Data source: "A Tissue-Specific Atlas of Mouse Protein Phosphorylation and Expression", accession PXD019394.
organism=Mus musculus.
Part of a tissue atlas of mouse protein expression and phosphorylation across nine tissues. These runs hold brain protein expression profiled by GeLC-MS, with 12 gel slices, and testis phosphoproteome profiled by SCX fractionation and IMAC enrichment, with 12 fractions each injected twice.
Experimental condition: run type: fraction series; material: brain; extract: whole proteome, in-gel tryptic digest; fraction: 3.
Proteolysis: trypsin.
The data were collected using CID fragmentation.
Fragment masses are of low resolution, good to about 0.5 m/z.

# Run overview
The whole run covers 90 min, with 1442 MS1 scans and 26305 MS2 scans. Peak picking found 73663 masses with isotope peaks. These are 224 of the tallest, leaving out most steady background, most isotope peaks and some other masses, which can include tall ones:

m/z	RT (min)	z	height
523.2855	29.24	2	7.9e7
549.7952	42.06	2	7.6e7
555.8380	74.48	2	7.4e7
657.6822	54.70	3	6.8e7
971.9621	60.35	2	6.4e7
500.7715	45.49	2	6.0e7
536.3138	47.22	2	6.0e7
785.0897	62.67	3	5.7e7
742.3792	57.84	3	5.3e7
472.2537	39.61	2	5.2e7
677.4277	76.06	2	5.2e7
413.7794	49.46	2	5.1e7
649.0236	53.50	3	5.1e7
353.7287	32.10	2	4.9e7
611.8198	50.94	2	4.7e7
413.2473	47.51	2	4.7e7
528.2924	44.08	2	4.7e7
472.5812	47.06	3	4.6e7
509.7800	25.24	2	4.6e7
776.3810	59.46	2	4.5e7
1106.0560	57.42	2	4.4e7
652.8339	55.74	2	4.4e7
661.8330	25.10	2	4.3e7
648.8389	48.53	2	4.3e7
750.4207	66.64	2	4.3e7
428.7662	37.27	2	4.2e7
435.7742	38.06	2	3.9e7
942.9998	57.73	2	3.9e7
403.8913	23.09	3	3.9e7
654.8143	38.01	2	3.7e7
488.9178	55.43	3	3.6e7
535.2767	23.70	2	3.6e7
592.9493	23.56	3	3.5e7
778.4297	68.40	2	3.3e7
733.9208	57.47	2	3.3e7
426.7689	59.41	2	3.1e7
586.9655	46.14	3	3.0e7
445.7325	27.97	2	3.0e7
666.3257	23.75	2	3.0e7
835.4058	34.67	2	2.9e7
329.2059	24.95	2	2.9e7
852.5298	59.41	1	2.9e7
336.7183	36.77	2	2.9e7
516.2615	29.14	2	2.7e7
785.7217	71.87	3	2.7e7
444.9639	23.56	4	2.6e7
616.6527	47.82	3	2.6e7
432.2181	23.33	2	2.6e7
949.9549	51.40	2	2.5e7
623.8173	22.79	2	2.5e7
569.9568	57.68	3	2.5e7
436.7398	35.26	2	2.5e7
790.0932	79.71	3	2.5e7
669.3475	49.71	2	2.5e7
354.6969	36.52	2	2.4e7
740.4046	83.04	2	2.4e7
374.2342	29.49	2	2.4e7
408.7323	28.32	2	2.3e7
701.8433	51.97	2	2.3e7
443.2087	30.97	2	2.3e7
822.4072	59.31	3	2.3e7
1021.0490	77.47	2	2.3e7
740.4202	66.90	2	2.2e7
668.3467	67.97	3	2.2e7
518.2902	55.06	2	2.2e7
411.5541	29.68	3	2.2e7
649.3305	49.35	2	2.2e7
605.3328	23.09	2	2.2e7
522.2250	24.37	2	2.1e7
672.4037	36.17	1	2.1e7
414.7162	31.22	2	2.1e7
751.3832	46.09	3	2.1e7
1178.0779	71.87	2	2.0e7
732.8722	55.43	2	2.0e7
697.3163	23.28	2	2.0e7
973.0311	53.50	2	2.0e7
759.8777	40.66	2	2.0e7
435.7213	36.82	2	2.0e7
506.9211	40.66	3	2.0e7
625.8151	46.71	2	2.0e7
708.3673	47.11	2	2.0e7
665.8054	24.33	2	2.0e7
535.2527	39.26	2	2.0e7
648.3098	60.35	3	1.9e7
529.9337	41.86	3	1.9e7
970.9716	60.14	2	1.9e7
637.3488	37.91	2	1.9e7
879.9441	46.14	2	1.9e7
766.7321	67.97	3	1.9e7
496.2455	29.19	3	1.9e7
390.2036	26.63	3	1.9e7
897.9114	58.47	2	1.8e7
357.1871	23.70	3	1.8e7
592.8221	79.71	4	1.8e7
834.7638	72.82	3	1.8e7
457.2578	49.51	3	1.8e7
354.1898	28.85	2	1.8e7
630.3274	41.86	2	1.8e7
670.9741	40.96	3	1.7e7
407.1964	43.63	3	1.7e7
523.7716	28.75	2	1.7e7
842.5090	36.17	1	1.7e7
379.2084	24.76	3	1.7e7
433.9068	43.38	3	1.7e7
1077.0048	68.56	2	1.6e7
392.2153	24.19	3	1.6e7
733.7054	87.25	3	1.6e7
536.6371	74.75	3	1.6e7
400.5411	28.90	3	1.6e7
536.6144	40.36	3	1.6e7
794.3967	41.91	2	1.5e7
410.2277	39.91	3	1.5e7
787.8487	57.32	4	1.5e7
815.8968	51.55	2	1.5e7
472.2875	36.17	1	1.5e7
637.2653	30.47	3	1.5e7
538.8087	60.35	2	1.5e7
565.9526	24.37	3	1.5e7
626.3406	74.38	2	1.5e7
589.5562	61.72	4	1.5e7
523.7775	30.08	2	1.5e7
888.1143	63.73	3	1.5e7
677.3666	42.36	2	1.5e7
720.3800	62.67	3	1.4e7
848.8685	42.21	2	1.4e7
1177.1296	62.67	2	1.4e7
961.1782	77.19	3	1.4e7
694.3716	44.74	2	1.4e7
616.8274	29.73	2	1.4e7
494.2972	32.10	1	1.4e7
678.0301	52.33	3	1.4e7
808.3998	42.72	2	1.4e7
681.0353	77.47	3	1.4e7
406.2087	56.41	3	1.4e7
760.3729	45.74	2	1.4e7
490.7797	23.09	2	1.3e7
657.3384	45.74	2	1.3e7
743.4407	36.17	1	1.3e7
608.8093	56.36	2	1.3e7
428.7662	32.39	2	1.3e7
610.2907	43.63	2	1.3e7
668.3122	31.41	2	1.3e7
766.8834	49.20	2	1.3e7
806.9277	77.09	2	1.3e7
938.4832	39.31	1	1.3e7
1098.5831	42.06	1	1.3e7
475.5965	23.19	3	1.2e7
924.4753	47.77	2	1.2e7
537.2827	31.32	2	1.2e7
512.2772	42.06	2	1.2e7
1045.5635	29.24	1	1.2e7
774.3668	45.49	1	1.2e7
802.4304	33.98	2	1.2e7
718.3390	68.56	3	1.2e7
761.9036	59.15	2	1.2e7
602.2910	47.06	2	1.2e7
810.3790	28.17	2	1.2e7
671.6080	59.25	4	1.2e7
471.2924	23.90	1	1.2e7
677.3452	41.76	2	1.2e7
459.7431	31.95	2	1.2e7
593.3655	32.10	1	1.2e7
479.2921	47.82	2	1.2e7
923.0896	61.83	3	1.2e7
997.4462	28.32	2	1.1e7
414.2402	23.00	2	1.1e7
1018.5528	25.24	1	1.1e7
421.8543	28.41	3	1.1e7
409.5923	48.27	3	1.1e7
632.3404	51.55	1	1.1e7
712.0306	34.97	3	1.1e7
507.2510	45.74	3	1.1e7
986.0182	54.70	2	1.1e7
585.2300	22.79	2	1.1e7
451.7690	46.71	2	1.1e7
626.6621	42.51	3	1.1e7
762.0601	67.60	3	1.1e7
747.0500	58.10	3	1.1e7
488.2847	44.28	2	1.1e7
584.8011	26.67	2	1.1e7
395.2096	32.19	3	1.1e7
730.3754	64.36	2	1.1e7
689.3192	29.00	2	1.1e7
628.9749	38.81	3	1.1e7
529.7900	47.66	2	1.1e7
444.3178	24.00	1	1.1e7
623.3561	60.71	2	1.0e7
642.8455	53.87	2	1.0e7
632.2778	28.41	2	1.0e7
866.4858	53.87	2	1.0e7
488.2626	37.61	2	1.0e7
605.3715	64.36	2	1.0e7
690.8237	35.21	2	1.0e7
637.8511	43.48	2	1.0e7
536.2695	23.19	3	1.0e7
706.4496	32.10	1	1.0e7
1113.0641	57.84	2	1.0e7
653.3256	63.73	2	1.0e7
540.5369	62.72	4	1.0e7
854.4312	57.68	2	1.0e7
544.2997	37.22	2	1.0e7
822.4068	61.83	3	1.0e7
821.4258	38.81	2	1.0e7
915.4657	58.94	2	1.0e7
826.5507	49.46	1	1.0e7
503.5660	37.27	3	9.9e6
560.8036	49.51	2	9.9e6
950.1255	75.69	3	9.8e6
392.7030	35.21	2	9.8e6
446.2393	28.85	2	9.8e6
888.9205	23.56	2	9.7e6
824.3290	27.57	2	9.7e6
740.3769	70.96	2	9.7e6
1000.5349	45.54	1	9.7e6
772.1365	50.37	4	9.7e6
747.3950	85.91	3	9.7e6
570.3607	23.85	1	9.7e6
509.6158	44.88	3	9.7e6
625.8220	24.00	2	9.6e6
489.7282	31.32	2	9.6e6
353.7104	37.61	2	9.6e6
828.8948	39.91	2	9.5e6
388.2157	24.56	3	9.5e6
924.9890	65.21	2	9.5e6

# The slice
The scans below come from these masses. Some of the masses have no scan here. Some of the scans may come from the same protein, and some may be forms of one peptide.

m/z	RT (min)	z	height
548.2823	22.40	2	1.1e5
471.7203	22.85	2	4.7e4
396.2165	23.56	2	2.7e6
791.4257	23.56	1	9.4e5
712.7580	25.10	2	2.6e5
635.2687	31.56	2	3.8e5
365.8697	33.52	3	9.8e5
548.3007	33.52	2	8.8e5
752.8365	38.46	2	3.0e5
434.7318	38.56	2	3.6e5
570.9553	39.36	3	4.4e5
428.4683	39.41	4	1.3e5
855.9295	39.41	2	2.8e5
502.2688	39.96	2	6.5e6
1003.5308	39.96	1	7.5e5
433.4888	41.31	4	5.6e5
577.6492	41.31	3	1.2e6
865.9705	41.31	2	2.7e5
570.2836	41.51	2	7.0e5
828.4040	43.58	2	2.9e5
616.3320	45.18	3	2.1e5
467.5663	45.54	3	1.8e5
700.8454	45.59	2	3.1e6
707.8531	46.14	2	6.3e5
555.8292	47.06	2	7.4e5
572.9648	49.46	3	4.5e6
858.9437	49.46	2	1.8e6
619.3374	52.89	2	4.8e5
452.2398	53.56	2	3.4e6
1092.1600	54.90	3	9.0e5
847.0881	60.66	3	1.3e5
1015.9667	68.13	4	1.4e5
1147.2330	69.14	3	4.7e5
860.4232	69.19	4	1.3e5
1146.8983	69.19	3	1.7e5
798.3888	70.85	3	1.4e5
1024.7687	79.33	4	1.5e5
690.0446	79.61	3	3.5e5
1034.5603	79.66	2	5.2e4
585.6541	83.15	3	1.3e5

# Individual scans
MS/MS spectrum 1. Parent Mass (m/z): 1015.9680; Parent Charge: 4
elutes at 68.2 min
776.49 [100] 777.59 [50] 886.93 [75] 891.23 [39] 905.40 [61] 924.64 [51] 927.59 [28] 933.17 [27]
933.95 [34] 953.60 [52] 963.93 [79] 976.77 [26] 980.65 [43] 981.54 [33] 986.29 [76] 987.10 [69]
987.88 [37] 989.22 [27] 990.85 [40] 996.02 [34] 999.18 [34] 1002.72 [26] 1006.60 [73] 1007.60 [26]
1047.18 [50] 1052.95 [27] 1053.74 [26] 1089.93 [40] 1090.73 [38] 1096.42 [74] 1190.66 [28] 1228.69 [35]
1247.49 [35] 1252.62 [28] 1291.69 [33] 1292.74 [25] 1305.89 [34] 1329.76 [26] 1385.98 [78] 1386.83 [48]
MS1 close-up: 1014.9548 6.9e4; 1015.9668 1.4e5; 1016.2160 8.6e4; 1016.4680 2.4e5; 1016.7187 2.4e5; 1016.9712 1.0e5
Assignment: LDHVNQAQVYEVVPC[Carbamidomethyl]HSDC[Carbamidomethyl]NQYIWVTEPWSVC[Carbamidomethyl]K
Match confidence: fairly confident, 90%
Annotation:
776.49	y6
777.59	y6 M+1
905.40	y7
989.22	b17^2
1006.60	y8
1007.60	y8 M+1
1052.95	y25^3 or b26^3
1190.66	b29^3
1247.49	b21^2
1252.62	b31^3
1291.69	y10
1292.74	y10 M+1
1305.89	b32^3
1385.98	b23^2

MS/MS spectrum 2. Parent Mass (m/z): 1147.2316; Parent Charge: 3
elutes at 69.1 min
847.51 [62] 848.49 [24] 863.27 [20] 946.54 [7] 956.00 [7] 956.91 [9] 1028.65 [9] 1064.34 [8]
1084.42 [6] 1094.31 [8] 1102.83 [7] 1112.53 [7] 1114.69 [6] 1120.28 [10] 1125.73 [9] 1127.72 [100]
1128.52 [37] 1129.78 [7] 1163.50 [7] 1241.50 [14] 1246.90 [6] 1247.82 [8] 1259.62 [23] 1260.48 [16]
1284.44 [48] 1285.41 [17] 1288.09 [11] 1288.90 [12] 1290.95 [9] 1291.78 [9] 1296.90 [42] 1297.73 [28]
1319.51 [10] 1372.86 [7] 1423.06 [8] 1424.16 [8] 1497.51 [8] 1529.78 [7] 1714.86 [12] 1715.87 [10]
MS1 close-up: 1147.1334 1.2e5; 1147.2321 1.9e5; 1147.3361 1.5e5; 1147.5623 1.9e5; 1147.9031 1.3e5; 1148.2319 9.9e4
Assignment: AASAFFTYVSLNQEGKPM[Oxidation]PVPQ[Deamidated]LVPETEDEK
Match confidence: tentative, 40%
Next best: AASAFFTYVSLNQEGKPM[Oxidation]PVPQLVPETEDEK isolated at M+1 [doubtful, 25%]; AASAFFTYVSLN[Deamidated]QEGKPM[Oxidation]PVPQLVPETEDEK [doubtful, 10%]; AASAFFTYVSLNQ[Deamidated]EGKPM[Oxidation]PVPQLVPETEDEK [doubtful, 5%]; anything else [doubtful, 20%]
Annotation (top candidate):
847.51	y7
848.49	y7 M+1
863.27	y15^2
946.54	y8
956.00	y17^2
1028.65	b19^2
1084.42	y19^2
1241.50	y22^2
1247.82	b23^2
1288.09	b24-H2O^2
1290.95	y23^2
1296.90	b24^2
1372.86	y24^2
1423.06	y25^2
1529.78	b14
1714.86	b16
1715.87	b16 M+1

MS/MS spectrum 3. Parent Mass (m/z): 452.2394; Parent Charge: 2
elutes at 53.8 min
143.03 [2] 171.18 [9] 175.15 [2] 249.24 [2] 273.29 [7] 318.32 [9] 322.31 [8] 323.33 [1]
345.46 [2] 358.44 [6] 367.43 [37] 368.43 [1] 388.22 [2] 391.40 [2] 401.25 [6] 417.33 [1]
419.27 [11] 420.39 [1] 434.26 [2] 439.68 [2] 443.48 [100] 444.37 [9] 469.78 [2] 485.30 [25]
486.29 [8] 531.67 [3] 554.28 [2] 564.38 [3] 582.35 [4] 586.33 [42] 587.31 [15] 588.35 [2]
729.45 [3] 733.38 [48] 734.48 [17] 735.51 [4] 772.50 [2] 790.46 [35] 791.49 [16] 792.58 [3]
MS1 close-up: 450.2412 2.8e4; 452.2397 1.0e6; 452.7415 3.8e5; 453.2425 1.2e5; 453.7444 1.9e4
Assignment: IGFTYFR
Match confidence: confident, 99%
Annotation:
171.18	b2
175.15	y1
318.32	b3
322.31	y2
367.43	y5^2
401.25	b4-H2O
419.27	b4
420.39	b4 M+1
443.48	precursor-H2O^2
485.30	y3
486.29	y3 M+1
564.38	b5-H2O
582.35	b5
586.33	y4
587.31	y4 M+1
729.45	b6
733.38	y5
734.48	y5 M+1
772.50	y6-H2O
790.46	y6
791.49	y6 M+1

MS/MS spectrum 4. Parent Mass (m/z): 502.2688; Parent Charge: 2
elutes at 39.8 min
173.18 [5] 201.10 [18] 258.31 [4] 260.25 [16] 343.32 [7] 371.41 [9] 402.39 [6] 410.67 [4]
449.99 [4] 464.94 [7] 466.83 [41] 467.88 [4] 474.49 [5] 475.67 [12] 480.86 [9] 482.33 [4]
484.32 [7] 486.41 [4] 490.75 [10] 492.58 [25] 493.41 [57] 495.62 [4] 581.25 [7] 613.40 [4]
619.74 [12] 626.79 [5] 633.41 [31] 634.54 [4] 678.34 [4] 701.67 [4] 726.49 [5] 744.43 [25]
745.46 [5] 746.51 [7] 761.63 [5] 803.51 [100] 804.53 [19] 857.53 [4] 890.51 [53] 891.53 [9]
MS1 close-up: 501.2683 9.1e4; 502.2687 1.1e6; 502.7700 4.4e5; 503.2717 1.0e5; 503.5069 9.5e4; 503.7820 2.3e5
Assignment: ISGLEEDLK
Match confidence: fairly confident, 90%
Annotation:
173.18	a2
201.10	b2
258.31	b3
260.25	y2
343.32	a4
371.41	b4
402.39	y7^2
482.33	b5-H2O
486.41	y4-H2O
493.41	precursor-H2O^2
633.41	y5
634.54	y5 M+1
726.49	b7-H2O
744.43	b7
745.46	b7 M+1
746.51	y6
803.51	y7
804.53	y7 M+1
857.53	b8
890.51	y8
891.53	y8 M+1

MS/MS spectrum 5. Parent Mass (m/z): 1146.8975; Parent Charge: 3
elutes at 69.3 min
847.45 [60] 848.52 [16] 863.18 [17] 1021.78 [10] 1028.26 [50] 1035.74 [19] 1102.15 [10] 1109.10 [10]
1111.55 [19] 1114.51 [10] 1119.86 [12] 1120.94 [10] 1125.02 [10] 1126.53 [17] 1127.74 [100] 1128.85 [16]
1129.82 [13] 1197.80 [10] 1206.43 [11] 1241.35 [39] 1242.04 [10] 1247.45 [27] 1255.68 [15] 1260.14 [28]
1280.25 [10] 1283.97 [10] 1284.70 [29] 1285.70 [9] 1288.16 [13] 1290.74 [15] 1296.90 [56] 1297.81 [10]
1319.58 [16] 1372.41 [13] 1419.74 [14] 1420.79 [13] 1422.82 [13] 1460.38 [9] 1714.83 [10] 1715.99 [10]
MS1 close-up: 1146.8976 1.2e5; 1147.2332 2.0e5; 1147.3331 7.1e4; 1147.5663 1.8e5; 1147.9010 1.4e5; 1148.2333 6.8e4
Assignment: AASAFFTYVSLNQEGKPM[Oxidation]PVPQLVPETEDEK
Match confidence: fairly confident, 90%
Annotation:
847.45	y7
848.52	y7 M+1
863.18	y15^2
1028.26	b19^2
1126.53	b21^2
1197.80	y21^2
1241.35	y22^2
1247.45	b23^2
1255.68	b12-NH3
1284.70	y11
1285.70	y11 M+1
1290.74	y23^2
1296.90	b24^2
1372.41	y24^2
1422.82	y25^2
1460.38	b27^2
1714.83	b16
1715.99	b16 M+1

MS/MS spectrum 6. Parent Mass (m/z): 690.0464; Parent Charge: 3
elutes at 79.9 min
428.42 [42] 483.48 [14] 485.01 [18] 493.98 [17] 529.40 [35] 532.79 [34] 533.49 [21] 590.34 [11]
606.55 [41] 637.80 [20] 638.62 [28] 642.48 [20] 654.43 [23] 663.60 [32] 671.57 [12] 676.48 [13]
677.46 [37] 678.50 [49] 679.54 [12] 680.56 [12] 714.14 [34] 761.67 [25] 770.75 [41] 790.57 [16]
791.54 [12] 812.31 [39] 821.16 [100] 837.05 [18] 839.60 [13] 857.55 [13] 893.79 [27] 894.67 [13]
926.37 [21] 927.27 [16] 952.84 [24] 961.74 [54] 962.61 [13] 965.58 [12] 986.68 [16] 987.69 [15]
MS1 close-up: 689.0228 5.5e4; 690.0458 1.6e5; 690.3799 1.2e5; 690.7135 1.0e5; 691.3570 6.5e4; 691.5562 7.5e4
Assignment: SGRPTFFTAVFNTLTPAIK
Match confidence: confident, 99%
Annotation:
428.42	y4
483.48	b9^2
529.40	y5
532.79	b10^2
606.55	b11^2
638.62	y12^2
642.48	y6
654.43	b12-H2O^2
663.60	b12^2
714.14	b13^2
761.67	b14-H2O^2
770.75	b14^2
821.16	b15^2
839.60	y8-H2O
857.55	y8
961.74	b18^2
965.58	b9

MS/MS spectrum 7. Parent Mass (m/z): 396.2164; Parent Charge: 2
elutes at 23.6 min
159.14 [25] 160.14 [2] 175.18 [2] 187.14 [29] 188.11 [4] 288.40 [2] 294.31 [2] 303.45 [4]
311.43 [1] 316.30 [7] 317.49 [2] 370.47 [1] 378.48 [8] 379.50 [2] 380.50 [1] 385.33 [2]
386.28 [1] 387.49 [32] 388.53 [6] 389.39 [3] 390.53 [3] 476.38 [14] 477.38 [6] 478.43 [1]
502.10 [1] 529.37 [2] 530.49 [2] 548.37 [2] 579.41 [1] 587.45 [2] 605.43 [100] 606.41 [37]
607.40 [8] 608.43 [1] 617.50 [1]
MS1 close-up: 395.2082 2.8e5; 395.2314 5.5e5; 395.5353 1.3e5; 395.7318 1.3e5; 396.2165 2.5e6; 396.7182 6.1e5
Assignment: SVESTLR
Match confidence: confident, 99%
Annotation:
159.14	a2
187.14	b2
303.45	y5^2
316.30	b3
387.49	precursor-H2O^2
476.38	y4
477.38	y4 M+1
587.45	y5-H2O
605.43	y5
606.41	y5 M+1

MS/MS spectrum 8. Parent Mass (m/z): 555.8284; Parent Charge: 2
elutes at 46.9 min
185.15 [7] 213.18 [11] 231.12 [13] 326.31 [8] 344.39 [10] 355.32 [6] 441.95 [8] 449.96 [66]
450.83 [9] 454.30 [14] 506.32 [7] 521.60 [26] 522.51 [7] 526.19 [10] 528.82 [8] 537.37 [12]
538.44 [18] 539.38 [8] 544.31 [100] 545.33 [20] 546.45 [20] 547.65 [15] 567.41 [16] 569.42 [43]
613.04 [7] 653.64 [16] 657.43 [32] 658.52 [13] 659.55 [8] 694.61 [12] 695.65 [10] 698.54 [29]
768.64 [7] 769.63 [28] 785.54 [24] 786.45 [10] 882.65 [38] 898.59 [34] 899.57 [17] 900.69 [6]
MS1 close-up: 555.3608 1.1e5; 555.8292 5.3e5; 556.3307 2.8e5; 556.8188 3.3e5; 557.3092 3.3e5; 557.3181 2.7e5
Assignment: VIIQLPAN[Deamidated]GGK
Match confidence: fairly confident, 90%
Annotation:
185.15	a2
213.18	b2
326.31	b3
449.96	y9^2
454.30	b4
506.32	y10^2
544.31	y6
545.33	y6 M+1
567.41	b5
657.43	y7
658.52	y7 M+1
785.54	y8
786.45	y8 M+1
898.59	y9
899.57	y9 M+1

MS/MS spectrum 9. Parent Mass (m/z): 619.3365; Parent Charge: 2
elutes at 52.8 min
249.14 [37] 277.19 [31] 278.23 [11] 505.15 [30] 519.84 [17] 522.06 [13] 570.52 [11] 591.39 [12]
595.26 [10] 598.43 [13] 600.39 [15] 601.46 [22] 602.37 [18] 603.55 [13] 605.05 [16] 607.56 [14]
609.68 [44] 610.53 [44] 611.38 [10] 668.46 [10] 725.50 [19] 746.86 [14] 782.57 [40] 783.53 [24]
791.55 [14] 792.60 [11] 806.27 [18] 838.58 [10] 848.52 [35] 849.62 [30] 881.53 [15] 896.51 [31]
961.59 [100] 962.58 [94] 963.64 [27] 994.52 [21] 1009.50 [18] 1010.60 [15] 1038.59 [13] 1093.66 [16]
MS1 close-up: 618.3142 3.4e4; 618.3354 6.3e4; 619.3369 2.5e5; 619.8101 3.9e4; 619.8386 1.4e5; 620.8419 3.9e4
Assignment: YILGSIVESEK
Match confidence: confident, 99%
Annotation:
249.14	a2
277.19	b2
591.39	y5
791.55	y7
848.52	y8
961.59	y9

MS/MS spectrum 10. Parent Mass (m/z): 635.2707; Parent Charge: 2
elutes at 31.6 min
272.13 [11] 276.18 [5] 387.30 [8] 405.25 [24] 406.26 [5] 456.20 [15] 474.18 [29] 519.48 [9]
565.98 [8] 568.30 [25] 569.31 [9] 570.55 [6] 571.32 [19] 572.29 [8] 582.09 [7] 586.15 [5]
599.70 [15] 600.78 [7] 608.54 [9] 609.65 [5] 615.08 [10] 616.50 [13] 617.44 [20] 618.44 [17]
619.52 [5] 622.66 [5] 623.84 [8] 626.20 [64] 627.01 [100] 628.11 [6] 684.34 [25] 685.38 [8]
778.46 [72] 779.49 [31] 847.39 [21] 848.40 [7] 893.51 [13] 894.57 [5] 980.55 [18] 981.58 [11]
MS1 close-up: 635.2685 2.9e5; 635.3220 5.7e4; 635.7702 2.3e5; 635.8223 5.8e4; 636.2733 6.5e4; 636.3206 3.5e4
Assignment: EC[Carbamidomethyl]SDPLYEEK
Match confidence: confident, 99%
Annotation:
272.13	b2-H2O
276.18	y2
387.30	y3-H2O
405.25	y3
406.26	y3 M+1
474.18	b4-H2O
568.30	y4
569.31	y4 M+1
626.20	precursor-H2O^2
684.34	b6-H2O
685.38	b6-H2O M+1
778.46	y6
779.49	y6 M+1
847.39	b7-H2O
893.51	y7
894.57	y7 M+1
980.55	y8
981.58	y8 M+1

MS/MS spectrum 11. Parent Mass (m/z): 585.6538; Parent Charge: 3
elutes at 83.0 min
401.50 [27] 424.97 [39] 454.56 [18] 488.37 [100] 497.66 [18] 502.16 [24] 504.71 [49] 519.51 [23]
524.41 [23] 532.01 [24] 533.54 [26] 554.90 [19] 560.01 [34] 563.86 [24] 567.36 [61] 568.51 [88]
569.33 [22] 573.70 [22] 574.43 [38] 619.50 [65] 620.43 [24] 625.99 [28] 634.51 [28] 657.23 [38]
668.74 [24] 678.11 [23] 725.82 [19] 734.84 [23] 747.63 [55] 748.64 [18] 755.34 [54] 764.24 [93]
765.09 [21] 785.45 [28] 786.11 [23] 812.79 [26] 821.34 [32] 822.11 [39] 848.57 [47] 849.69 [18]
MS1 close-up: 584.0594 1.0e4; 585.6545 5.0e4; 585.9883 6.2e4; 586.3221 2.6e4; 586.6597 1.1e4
Assignment: IDDVLHTLTGAMSLLR
Match confidence: confident, 99%
Annotation:
401.50	y3
424.97	y8^2
454.56	b8^2
488.37	y4
504.71	b9^2
524.41	b10-H2O^2
532.01	y10^2
533.54	b10^2
619.50	y5
620.43	y5 M+1
634.51	b12^2
657.23	y12^2
678.11	b13^2
734.84	b14^2
747.63	y7
748.64	y7 M+1
764.24	y14^2
848.57	y8
849.69	y8 M+1

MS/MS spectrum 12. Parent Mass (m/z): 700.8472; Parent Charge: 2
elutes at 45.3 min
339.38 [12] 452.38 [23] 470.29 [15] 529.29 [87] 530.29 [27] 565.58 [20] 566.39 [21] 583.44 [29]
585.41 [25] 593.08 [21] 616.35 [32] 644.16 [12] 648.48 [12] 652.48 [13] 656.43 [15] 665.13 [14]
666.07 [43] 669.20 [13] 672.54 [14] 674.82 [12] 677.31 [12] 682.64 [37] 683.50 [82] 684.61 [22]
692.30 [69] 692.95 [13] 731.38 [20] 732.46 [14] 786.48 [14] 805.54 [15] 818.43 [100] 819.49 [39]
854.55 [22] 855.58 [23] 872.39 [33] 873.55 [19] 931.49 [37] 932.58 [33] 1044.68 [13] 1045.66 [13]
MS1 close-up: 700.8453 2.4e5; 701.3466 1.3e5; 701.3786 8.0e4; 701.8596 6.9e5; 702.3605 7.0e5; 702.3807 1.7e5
Assignment: ENLLLSDSPPC[Carbamidomethyl]R
Match confidence: confident, 99%
Annotation:
452.38	b4-H2O
470.29	b4
529.29	y4
530.29	y4 M+1
566.39	b5-NH3
583.44	b5
616.35	y5
652.48	b6-H2O
692.30	precursor-H2O^2
731.38	y6
818.43	y7
819.49	y7 M+1
854.55	b8-H2O
872.39	b8
873.55	b8 M+1
931.49	y8
1044.68	y9

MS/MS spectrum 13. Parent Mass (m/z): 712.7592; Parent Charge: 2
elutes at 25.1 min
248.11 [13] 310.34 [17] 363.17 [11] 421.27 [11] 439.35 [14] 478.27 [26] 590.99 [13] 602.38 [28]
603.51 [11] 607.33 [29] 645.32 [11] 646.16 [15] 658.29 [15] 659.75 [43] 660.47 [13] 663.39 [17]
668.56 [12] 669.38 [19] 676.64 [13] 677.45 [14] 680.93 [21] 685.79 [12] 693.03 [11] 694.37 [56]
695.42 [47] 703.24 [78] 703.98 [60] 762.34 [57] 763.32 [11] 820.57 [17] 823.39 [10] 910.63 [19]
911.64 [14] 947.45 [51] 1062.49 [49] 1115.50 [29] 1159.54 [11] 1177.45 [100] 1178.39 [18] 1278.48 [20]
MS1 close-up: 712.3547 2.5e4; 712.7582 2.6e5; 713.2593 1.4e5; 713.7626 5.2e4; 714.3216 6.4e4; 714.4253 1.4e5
Assignment: SC[Carbamidomethyl]DDGQC[Carbamidomethyl]YEYK
Match confidence: confident, 99%
Annotation:
248.11	b2
310.34	y2
363.17	b3
421.27	y3-H2O
439.35	y3
478.27	b4
602.38	y4
603.51	y4 M+1
645.32	b6-H2O
646.16	b6-NH3
660.47	y10-H2O^2
663.39	b6
669.38	y10^2
703.98	precursor-H2O^2
762.34	y5
763.32	y5 M+1
823.39	b7
947.45	y7
1062.49	y8
1115.50	b9
1159.54	y9-H2O
1177.45	y9
1178.39	y9 M+1
1278.48	b10

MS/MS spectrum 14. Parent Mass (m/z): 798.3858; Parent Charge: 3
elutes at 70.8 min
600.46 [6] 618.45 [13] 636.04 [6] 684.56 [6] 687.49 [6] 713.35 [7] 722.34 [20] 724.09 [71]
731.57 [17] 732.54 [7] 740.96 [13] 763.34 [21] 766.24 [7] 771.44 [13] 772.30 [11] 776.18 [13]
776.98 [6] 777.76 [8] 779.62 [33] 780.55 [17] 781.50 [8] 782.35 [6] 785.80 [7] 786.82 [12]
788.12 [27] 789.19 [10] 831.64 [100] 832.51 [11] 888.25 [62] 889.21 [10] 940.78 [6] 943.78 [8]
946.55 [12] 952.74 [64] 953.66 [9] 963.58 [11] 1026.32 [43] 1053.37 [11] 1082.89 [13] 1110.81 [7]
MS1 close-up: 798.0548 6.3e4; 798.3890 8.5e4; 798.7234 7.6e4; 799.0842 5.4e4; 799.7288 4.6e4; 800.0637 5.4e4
Assignment: LDLFEISQ[Deamidated]PTEDLEFHGVM[Oxidation]R
Match confidence: doubtful, 30%
Next best: LDLFEISQPTEDLEFHGVM[Oxidation]R isolated at M+1 [doubtful, 5%]; anything else [leaning, 65%]
Annotation (top candidate):
618.45	b5
713.35	b6-H2O
724.09	y12^2
731.57	b6
732.54	b6 M+1
831.64	y14^2
888.25	y15^2
952.74	y16^2
1026.32	y17^2
1082.89	y18^2

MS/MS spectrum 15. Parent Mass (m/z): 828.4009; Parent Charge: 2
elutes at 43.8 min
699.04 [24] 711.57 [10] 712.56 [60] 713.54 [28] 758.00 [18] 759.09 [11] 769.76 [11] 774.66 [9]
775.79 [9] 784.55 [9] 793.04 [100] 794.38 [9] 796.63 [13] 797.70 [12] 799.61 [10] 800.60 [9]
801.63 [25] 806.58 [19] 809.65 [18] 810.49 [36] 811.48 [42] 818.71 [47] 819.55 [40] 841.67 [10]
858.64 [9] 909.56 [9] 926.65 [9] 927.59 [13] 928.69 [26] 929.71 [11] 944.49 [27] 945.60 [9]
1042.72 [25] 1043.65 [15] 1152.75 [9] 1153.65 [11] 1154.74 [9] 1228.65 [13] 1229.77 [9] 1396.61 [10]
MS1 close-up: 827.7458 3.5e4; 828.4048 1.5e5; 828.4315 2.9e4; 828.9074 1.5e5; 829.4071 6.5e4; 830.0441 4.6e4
Assignment: APDGSWNSEPQQVIK
Match confidence: confident, 99%
Annotation:
712.56	y6
713.54	y6 M+1
793.04	y14^2
841.67	y7
928.69	y8
929.71	y8 M+1
944.49	b9
945.60	b9 M+1
1042.72	y9
1043.65	y9 M+1
1228.65	y10
1229.77	y10 M+1
1396.61	b13

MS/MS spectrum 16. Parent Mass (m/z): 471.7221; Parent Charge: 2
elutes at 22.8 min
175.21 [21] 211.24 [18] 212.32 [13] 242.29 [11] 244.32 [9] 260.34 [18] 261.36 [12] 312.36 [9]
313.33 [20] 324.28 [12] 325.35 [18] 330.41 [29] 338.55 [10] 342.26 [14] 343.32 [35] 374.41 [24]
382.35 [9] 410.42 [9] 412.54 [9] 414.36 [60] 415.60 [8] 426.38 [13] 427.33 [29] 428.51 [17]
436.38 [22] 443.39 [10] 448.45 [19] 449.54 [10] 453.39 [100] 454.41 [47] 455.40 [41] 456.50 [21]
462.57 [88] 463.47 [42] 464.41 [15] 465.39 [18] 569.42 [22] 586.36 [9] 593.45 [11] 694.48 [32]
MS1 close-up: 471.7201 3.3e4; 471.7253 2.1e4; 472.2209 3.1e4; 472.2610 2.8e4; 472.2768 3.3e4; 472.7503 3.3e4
Assignment: unknown

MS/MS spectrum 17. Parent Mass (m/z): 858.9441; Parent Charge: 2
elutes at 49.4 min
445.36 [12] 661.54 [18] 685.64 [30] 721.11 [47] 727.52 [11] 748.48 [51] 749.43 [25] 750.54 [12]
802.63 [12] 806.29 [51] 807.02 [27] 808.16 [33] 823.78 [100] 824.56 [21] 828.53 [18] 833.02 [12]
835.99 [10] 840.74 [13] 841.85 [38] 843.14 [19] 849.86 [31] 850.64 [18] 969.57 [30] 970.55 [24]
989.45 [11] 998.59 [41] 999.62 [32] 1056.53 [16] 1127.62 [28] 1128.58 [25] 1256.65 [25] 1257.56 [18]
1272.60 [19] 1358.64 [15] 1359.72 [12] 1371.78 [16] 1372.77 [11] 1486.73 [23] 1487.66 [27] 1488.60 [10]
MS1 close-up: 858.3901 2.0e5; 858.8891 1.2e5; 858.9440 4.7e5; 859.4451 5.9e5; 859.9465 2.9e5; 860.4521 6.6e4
Assignment: LYALEEHLSSEVQAK
Match confidence: confident, 99%
Annotation:
445.36	y4
661.54	y6
685.64	y12^2
721.11	y13^2
748.48	y7
749.43	y7 M+1
802.63	y14^2
828.53	a7
849.86	precursor-H2O^2
969.57	b8
998.59	y9
999.62	y9 M+1
1056.53	b9
1127.62	y10
1128.58	y10 M+1
1256.65	y11
1257.56	y11 M+1
1272.60	b11
1371.78	b12
1372.77	b12 M+1

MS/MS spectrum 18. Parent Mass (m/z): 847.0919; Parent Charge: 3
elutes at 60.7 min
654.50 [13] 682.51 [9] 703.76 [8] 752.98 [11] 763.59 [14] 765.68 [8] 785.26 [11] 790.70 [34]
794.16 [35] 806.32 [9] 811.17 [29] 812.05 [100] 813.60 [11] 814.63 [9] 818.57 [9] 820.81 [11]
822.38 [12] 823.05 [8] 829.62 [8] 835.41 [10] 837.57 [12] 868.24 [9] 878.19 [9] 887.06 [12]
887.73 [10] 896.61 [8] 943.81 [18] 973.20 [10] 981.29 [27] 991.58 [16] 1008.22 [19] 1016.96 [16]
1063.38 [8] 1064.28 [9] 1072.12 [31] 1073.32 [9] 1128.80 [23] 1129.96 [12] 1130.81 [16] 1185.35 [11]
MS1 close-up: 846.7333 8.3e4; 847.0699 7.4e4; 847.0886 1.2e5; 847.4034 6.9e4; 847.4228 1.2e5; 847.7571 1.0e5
Assignment: AVIIQELENQHLC[Carbamidomethyl]PEQM[Oxidation]LETK
Match confidence: confident, 99%
Annotation:
654.50	b6
752.98	y18^3
790.70	y19^3
822.38	y13^2
887.06	y14^2
896.61	b8
991.58	y8
1008.22	y16^2
1072.12	y17^2
1128.80	y18^2
1185.35	y19^2

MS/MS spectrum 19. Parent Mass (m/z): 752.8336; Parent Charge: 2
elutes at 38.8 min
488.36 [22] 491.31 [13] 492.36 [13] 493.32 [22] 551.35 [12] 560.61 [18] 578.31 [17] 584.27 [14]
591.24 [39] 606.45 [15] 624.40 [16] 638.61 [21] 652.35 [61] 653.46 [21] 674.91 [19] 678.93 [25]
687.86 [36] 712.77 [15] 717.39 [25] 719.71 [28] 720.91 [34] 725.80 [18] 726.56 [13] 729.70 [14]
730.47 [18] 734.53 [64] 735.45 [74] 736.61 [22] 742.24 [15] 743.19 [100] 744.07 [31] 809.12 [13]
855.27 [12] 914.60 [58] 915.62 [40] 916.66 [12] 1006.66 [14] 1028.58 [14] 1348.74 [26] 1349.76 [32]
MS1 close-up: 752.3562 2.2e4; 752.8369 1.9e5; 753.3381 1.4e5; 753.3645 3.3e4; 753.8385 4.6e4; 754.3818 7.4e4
Assignment: SNM[Oxidation]EIDM[Oxidation]TYQLK
Match confidence: fairly confident, 90%
Annotation:
551.35	y4
591.24	b5
652.35	y5
653.46	y5 M+1
914.60	y7
915.62	y7 M+1

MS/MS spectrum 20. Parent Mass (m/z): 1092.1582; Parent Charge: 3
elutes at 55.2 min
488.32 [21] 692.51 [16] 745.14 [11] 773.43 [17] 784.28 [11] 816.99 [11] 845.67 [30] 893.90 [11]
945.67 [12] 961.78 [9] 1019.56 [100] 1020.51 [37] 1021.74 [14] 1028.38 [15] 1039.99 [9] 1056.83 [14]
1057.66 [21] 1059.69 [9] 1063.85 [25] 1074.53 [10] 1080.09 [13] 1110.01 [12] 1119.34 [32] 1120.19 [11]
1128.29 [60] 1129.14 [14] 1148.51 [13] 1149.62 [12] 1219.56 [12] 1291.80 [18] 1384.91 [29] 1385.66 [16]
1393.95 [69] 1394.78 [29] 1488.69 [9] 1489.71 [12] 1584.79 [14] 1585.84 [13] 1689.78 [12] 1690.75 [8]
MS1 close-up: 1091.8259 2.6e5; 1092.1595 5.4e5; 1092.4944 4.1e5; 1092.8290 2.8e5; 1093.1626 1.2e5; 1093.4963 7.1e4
Assignment: SQ[Deamidated]LQALHIGM[Oxidation]DSSSIGSGPGDAEPDDGFPESR
Match confidence: doubtful, 30%
Next best: SQLQALHIGM[Oxidation]DSSSIGSGPGDAEPDDGFPESR isolated at M+1 [doubtful, 30%]; SQLQ[Deamidated]ALHIGM[Oxidation]DSSSIGSGPGDAEPDDGFPESR [doubtful, 25%]; anything else [doubtful, 15%]
Annotation (top candidate):
488.32	y4
692.51	y6
745.14	y14^2
773.43	y15^2
816.99	y16^2
845.67	y17^2
893.90	b18^2
945.67	y19^2
1019.56	y9
1020.51	y9 M+1
1028.38	b21^2
1128.29	b23^2
1148.51	y10
1149.62	y10 M+1
1219.56	y11
1385.66	b13
1393.95	b28^2
1488.69	y14
1689.78	y17
1690.75	y17 M+1

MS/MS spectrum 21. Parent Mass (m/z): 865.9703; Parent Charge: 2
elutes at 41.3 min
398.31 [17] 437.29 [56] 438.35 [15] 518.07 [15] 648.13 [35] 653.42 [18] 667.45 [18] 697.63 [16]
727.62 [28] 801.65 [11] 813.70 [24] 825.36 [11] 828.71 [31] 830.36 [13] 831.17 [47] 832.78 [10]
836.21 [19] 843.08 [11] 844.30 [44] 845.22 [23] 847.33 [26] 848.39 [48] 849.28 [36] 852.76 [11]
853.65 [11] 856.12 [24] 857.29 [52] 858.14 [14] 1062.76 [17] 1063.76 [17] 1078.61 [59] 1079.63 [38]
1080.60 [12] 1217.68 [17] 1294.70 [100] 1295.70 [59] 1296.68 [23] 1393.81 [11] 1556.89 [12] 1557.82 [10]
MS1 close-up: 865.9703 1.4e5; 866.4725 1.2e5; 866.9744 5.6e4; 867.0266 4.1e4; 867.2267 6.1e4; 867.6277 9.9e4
Assignment: LFHVRPVTQTDVYR
Match confidence: confident, 99%
Annotation:
398.31	b3
437.29	y3
438.35	y3 M+1
648.13	b11^2
653.42	b5 or y5
667.45	y11^2
697.63	b12^2
857.29	precursor-H2O^2
1078.61	y9
1079.63	y9 M+1
1217.68	y10-NH3
1294.70	b11
1295.70	b11 M+1
1393.81	b12
1556.89	b13
1557.82	b13 M+1

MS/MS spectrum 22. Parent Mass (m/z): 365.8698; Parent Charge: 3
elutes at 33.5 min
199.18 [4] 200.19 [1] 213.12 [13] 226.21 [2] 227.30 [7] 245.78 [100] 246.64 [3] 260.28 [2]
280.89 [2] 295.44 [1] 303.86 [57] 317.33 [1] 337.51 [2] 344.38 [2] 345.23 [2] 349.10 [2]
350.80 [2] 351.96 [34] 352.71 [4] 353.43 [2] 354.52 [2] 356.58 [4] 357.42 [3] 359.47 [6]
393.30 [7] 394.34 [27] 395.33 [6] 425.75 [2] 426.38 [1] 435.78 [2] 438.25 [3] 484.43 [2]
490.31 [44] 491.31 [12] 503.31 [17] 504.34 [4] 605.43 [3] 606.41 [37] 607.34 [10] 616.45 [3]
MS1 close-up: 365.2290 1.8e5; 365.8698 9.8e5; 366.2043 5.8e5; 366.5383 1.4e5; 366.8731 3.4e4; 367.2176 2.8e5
Assignment: KPPAPDPFAR
Match confidence: confident, 99%
Annotation:
245.78	y4^2
303.86	b6^2
351.96	y6^2
393.30	y3
394.34	b4
395.33	b4 M+1
425.75	b8^2
484.43	y9^2
490.31	y4
605.43	y5
606.41	b6
607.34	b6 M+1

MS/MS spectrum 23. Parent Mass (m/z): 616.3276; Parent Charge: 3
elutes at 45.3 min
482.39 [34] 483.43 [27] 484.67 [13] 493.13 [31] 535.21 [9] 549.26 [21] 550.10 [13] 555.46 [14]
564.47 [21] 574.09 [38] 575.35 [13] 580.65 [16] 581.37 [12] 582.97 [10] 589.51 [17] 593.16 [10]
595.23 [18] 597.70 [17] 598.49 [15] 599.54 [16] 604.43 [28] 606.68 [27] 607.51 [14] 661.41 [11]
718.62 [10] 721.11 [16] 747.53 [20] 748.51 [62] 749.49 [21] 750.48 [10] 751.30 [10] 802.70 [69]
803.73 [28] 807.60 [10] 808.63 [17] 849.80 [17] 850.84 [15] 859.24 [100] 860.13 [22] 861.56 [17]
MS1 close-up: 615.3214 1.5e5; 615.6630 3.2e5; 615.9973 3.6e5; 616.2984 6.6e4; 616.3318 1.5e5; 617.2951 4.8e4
Assignment: KLYALEEHLSSEVQAK isolated at M+2
Match confidence: confident, 98%
Annotation:
493.13	b8^2
564.47	y10^2
589.51	b5
593.16	b10^2
661.41	y6
718.62	b6
721.11	y13^2
748.51	y7
749.49	y7 M+1
802.70	y14^2
859.24	y15^2
861.56	y8

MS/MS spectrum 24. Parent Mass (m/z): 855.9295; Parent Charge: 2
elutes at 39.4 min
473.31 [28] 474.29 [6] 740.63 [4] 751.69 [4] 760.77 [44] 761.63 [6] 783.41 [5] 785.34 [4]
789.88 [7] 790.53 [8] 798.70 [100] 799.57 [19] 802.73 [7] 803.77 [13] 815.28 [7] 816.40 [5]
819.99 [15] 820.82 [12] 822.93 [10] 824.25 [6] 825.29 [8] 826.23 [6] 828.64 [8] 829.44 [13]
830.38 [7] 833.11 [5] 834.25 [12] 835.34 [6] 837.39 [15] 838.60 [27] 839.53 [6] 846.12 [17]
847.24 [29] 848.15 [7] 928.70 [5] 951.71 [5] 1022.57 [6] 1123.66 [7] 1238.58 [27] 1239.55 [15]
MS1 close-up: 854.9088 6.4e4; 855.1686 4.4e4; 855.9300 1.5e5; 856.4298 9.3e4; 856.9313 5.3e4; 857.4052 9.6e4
Assignment: DRTHGSEIINDLQGR
Match confidence: fairly confident, 90%
Annotation:
473.31	y4
474.29	y4 M+1
783.41	b7
798.70	y14^2
815.28	y7
847.24	precursor-H2O^2
928.70	y8
1123.66	b10
1238.58	b11
1239.55	b11 M+1

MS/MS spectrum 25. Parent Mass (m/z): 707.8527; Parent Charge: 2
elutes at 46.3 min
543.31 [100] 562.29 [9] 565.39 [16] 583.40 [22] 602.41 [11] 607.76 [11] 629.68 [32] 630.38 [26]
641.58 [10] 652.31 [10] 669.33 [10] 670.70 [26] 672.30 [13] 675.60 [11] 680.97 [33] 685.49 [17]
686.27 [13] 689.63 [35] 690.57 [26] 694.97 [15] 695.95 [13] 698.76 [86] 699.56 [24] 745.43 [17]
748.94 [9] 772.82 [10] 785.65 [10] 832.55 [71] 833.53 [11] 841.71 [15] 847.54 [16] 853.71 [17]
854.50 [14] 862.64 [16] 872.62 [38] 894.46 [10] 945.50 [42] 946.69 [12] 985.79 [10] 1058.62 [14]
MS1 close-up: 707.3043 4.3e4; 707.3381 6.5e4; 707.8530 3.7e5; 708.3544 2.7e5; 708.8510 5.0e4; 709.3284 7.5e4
Relative to scan 12, this peptide measures about 14.01 Da heavier. Recurring here: that scan's b5 and b8. Shifted by that mass: that scan's y4 to 543.31, y5 to 630.38, y6 to 745.43, y7 to 832.55, y8 to 945.50.
Assignment: ENLLLSDSPPC[Carbamidomethyl]R[Methyl]
Match confidence: fairly confident, 85%
Next best: anything else [doubtful, 15%]
Annotation:
543.31	y4
565.39	b5-H2O
583.40	b5
630.38	y5
698.76	precursor-H2O^2
745.43	y6
832.55	y7
833.53	y7 M+1
872.62	b8
945.50	y8
946.69	y8 M+1
1058.62	y9

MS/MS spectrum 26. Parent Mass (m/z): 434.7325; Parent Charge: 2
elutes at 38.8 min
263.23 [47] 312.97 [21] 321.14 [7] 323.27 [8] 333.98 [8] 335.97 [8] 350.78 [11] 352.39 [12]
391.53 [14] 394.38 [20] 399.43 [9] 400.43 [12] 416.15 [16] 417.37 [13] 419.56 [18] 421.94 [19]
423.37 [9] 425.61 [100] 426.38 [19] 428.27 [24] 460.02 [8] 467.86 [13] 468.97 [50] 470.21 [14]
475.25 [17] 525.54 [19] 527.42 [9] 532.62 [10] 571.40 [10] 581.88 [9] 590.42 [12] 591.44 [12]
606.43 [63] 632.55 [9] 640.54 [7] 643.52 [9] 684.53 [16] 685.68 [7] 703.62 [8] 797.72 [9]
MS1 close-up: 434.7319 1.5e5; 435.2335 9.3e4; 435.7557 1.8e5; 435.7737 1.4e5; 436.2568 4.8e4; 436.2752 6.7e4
Against scan 22, this peptide measures about 227.14 Da lighter. The peaks in common include that scan's b4 and b6. Moved by the same mass: scan 22's y4 to 263.23 (y2 here).
Assignment: KPPAPDPF
Match confidence: fairly confident, 95%
Annotation:
263.23	y2
323.27	b3
394.38	b4
425.61	precursor-H2O^2
475.25	y4
606.43	b6
643.52	y6
703.62	b7

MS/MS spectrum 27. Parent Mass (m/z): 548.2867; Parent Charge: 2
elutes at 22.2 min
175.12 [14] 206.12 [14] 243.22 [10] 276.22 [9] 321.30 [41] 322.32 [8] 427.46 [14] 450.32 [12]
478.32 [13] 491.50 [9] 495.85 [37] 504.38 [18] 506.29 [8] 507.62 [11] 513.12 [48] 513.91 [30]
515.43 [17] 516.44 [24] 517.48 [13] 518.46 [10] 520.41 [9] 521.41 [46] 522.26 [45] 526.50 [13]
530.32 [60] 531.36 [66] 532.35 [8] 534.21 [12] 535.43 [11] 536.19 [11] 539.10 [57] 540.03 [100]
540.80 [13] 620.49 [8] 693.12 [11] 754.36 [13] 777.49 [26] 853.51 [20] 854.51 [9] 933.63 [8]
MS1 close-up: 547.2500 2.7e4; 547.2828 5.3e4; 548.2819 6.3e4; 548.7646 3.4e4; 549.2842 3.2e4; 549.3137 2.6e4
Assignment: not identified

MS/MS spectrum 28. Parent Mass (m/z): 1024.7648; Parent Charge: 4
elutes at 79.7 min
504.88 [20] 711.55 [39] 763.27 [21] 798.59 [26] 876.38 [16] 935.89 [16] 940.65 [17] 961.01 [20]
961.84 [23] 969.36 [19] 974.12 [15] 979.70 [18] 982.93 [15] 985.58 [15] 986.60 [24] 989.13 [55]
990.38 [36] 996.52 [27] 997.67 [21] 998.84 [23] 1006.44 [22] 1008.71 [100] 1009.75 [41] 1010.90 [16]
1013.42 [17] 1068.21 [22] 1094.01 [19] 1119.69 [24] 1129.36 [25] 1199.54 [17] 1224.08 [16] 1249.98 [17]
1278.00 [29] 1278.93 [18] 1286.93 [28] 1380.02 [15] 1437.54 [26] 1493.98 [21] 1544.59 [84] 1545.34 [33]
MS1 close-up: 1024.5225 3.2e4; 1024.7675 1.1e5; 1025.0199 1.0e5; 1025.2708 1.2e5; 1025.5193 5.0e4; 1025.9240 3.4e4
Assignment: FPPGLEVAEQSSGELGPGN[Deamidated]EPAAHSLWDLTPLSPAPLASR
Match confidence: tentative, 60%
Next best: FPPGLEVAEQ[Deamidated]SSGELGPGNEPAAHSLWDLTPLSPAPLASR [doubtful, 10%]; anything else [doubtful, 30%]
Annotation (top candidate):
504.88	y10^2
711.55	y7
798.59	y8
940.65	b9
990.38	b20-H2O^2
1008.71	y10
1009.75	y10 M+1
1119.69	y33^3
1249.98	y24^2
1544.59	b30^2

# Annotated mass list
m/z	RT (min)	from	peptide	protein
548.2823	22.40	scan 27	unknown	-
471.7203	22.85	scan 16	unknown	-
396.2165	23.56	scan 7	SVESTLR	Rock2
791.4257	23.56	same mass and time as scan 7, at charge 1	SVESTLR	Rock2
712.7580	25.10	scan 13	SC[Carbamidomethyl]DDGQC[Carbamidomethyl]YEYK	Thsd7a
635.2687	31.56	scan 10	EC[Carbamidomethyl]SDPLYEEK	Thsd7a
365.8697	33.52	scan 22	KPPAPDPFAR	Rock2
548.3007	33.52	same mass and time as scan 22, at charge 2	KPPAPDPFAR	Rock2
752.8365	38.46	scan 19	SNM[Oxidation]EIDM[Oxidation]TYQLK	Rock2
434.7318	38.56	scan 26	KPPAPDPF	Rock2
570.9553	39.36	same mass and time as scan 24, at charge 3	DRTHGSEIINDLQGR	Rock2
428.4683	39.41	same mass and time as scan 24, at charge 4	DRTHGSEIINDLQGR	Rock2
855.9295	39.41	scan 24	DRTHGSEIINDLQGR	Rock2
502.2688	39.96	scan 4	ISGLEEDLK	Rock2
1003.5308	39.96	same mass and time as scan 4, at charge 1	ISGLEEDLK	Rock2
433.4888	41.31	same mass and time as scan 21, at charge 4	LFHVRPVTQTDVYR	Rock2
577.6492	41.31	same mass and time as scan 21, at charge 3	LFHVRPVTQTDVYR	Rock2
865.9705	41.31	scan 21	LFHVRPVTQTDVYR	Rock2
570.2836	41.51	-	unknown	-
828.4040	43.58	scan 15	APDGSWNSEPQQVIK	Arhgef10
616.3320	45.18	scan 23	KLYALEEHLSSEVQAK isolated at M+2	Rock2
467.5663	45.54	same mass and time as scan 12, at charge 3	ENLLLSDSPPC[Carbamidomethyl]R	Rock2
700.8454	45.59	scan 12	ENLLLSDSPPC[Carbamidomethyl]R	Rock2
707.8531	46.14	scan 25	ENLLLSDSPPC[Carbamidomethyl]R[Methyl]	Rock2
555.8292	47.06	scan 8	VIIQLPAN[Deamidated]GGK	Thsd7a
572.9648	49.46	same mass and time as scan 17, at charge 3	LYALEEHLSSEVQAK	Rock2
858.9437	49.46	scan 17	LYALEEHLSSEVQAK	Rock2
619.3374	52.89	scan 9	YILGSIVESEK	Arhgef10
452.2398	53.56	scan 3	IGFTYFR	Rock2
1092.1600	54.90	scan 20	SQ[Deamidated]LQALHIGM[Oxidation]DSSSIGSGPGDAEPDDGFPESR (only a guess)	Rock2, if the peptide is right
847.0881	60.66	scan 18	AVIIQELENQHLC[Carbamidomethyl]PEQM[Oxidation]LETK	Thsd7a
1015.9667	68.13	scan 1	LDHVNQAQVYEVVPC[Carbamidomethyl]HSDC[Carbamidomethyl]NQYIWVTEPWSVC[Carbamidomethyl]K	Thsd7a
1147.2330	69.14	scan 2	AASAFFTYVSLNQEGKPM[Oxidation]PVPQ[Deamidated]LVPETEDEK (only a guess)	Acot7, if the peptide is right
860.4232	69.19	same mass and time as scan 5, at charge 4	AASAFFTYVSLNQEGKPM[Oxidation]PVPQLVPETEDEK	Acot7
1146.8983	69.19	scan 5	AASAFFTYVSLNQEGKPM[Oxidation]PVPQLVPETEDEK	Acot7
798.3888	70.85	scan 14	LDLFEISQ[Deamidated]PTEDLEFHGVM[Oxidation]R (only a guess)	Afdn, if the peptide is right
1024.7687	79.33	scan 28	FPPGLEVAEQSSGELGPGN[Deamidated]EPAAHSLWDLTPLSPAPLASR (uncertain)	Map1a, if the peptide is right
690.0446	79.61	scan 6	SGRPTFFTAVFNTLTPAIK	Arhgef10
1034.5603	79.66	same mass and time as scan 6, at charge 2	SGRPTFFTAVFNTLTPAIK	Arhgef10
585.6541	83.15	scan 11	IDDVLHTLTGAMSLLR	Afdn

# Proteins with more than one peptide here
- Scans 1, 8, 10, 13 and 18: 5 peptides of Thrombospondin type-1 domain-containing protein 7A (Thsd7a, Q69ZU6). These scans cover residues 791-811, 1065-1097 and 1435-1466 of its 1645 residues.
- Scans 3, 4, 7, 12, 17, 19, 21, 22, 23, 24, 25 and 26: 11 peptides of Rho-associated protein kinase 2 (Rock2, P70336). These scans cover residues 411-429, 448-463, 493-499, 633-656, 684-695, 1205-1218 and 1351-1360 of its 1388 residues. Scan 20 may belong here too.
- Scans 6, 9 and 15: 3 peptides of Rho guanine nucleotide exchange factor 10 (Arhgef10, Q8C033). These scans cover residues 400-410, 798-816 and 1027-1041 of its 1345 residues.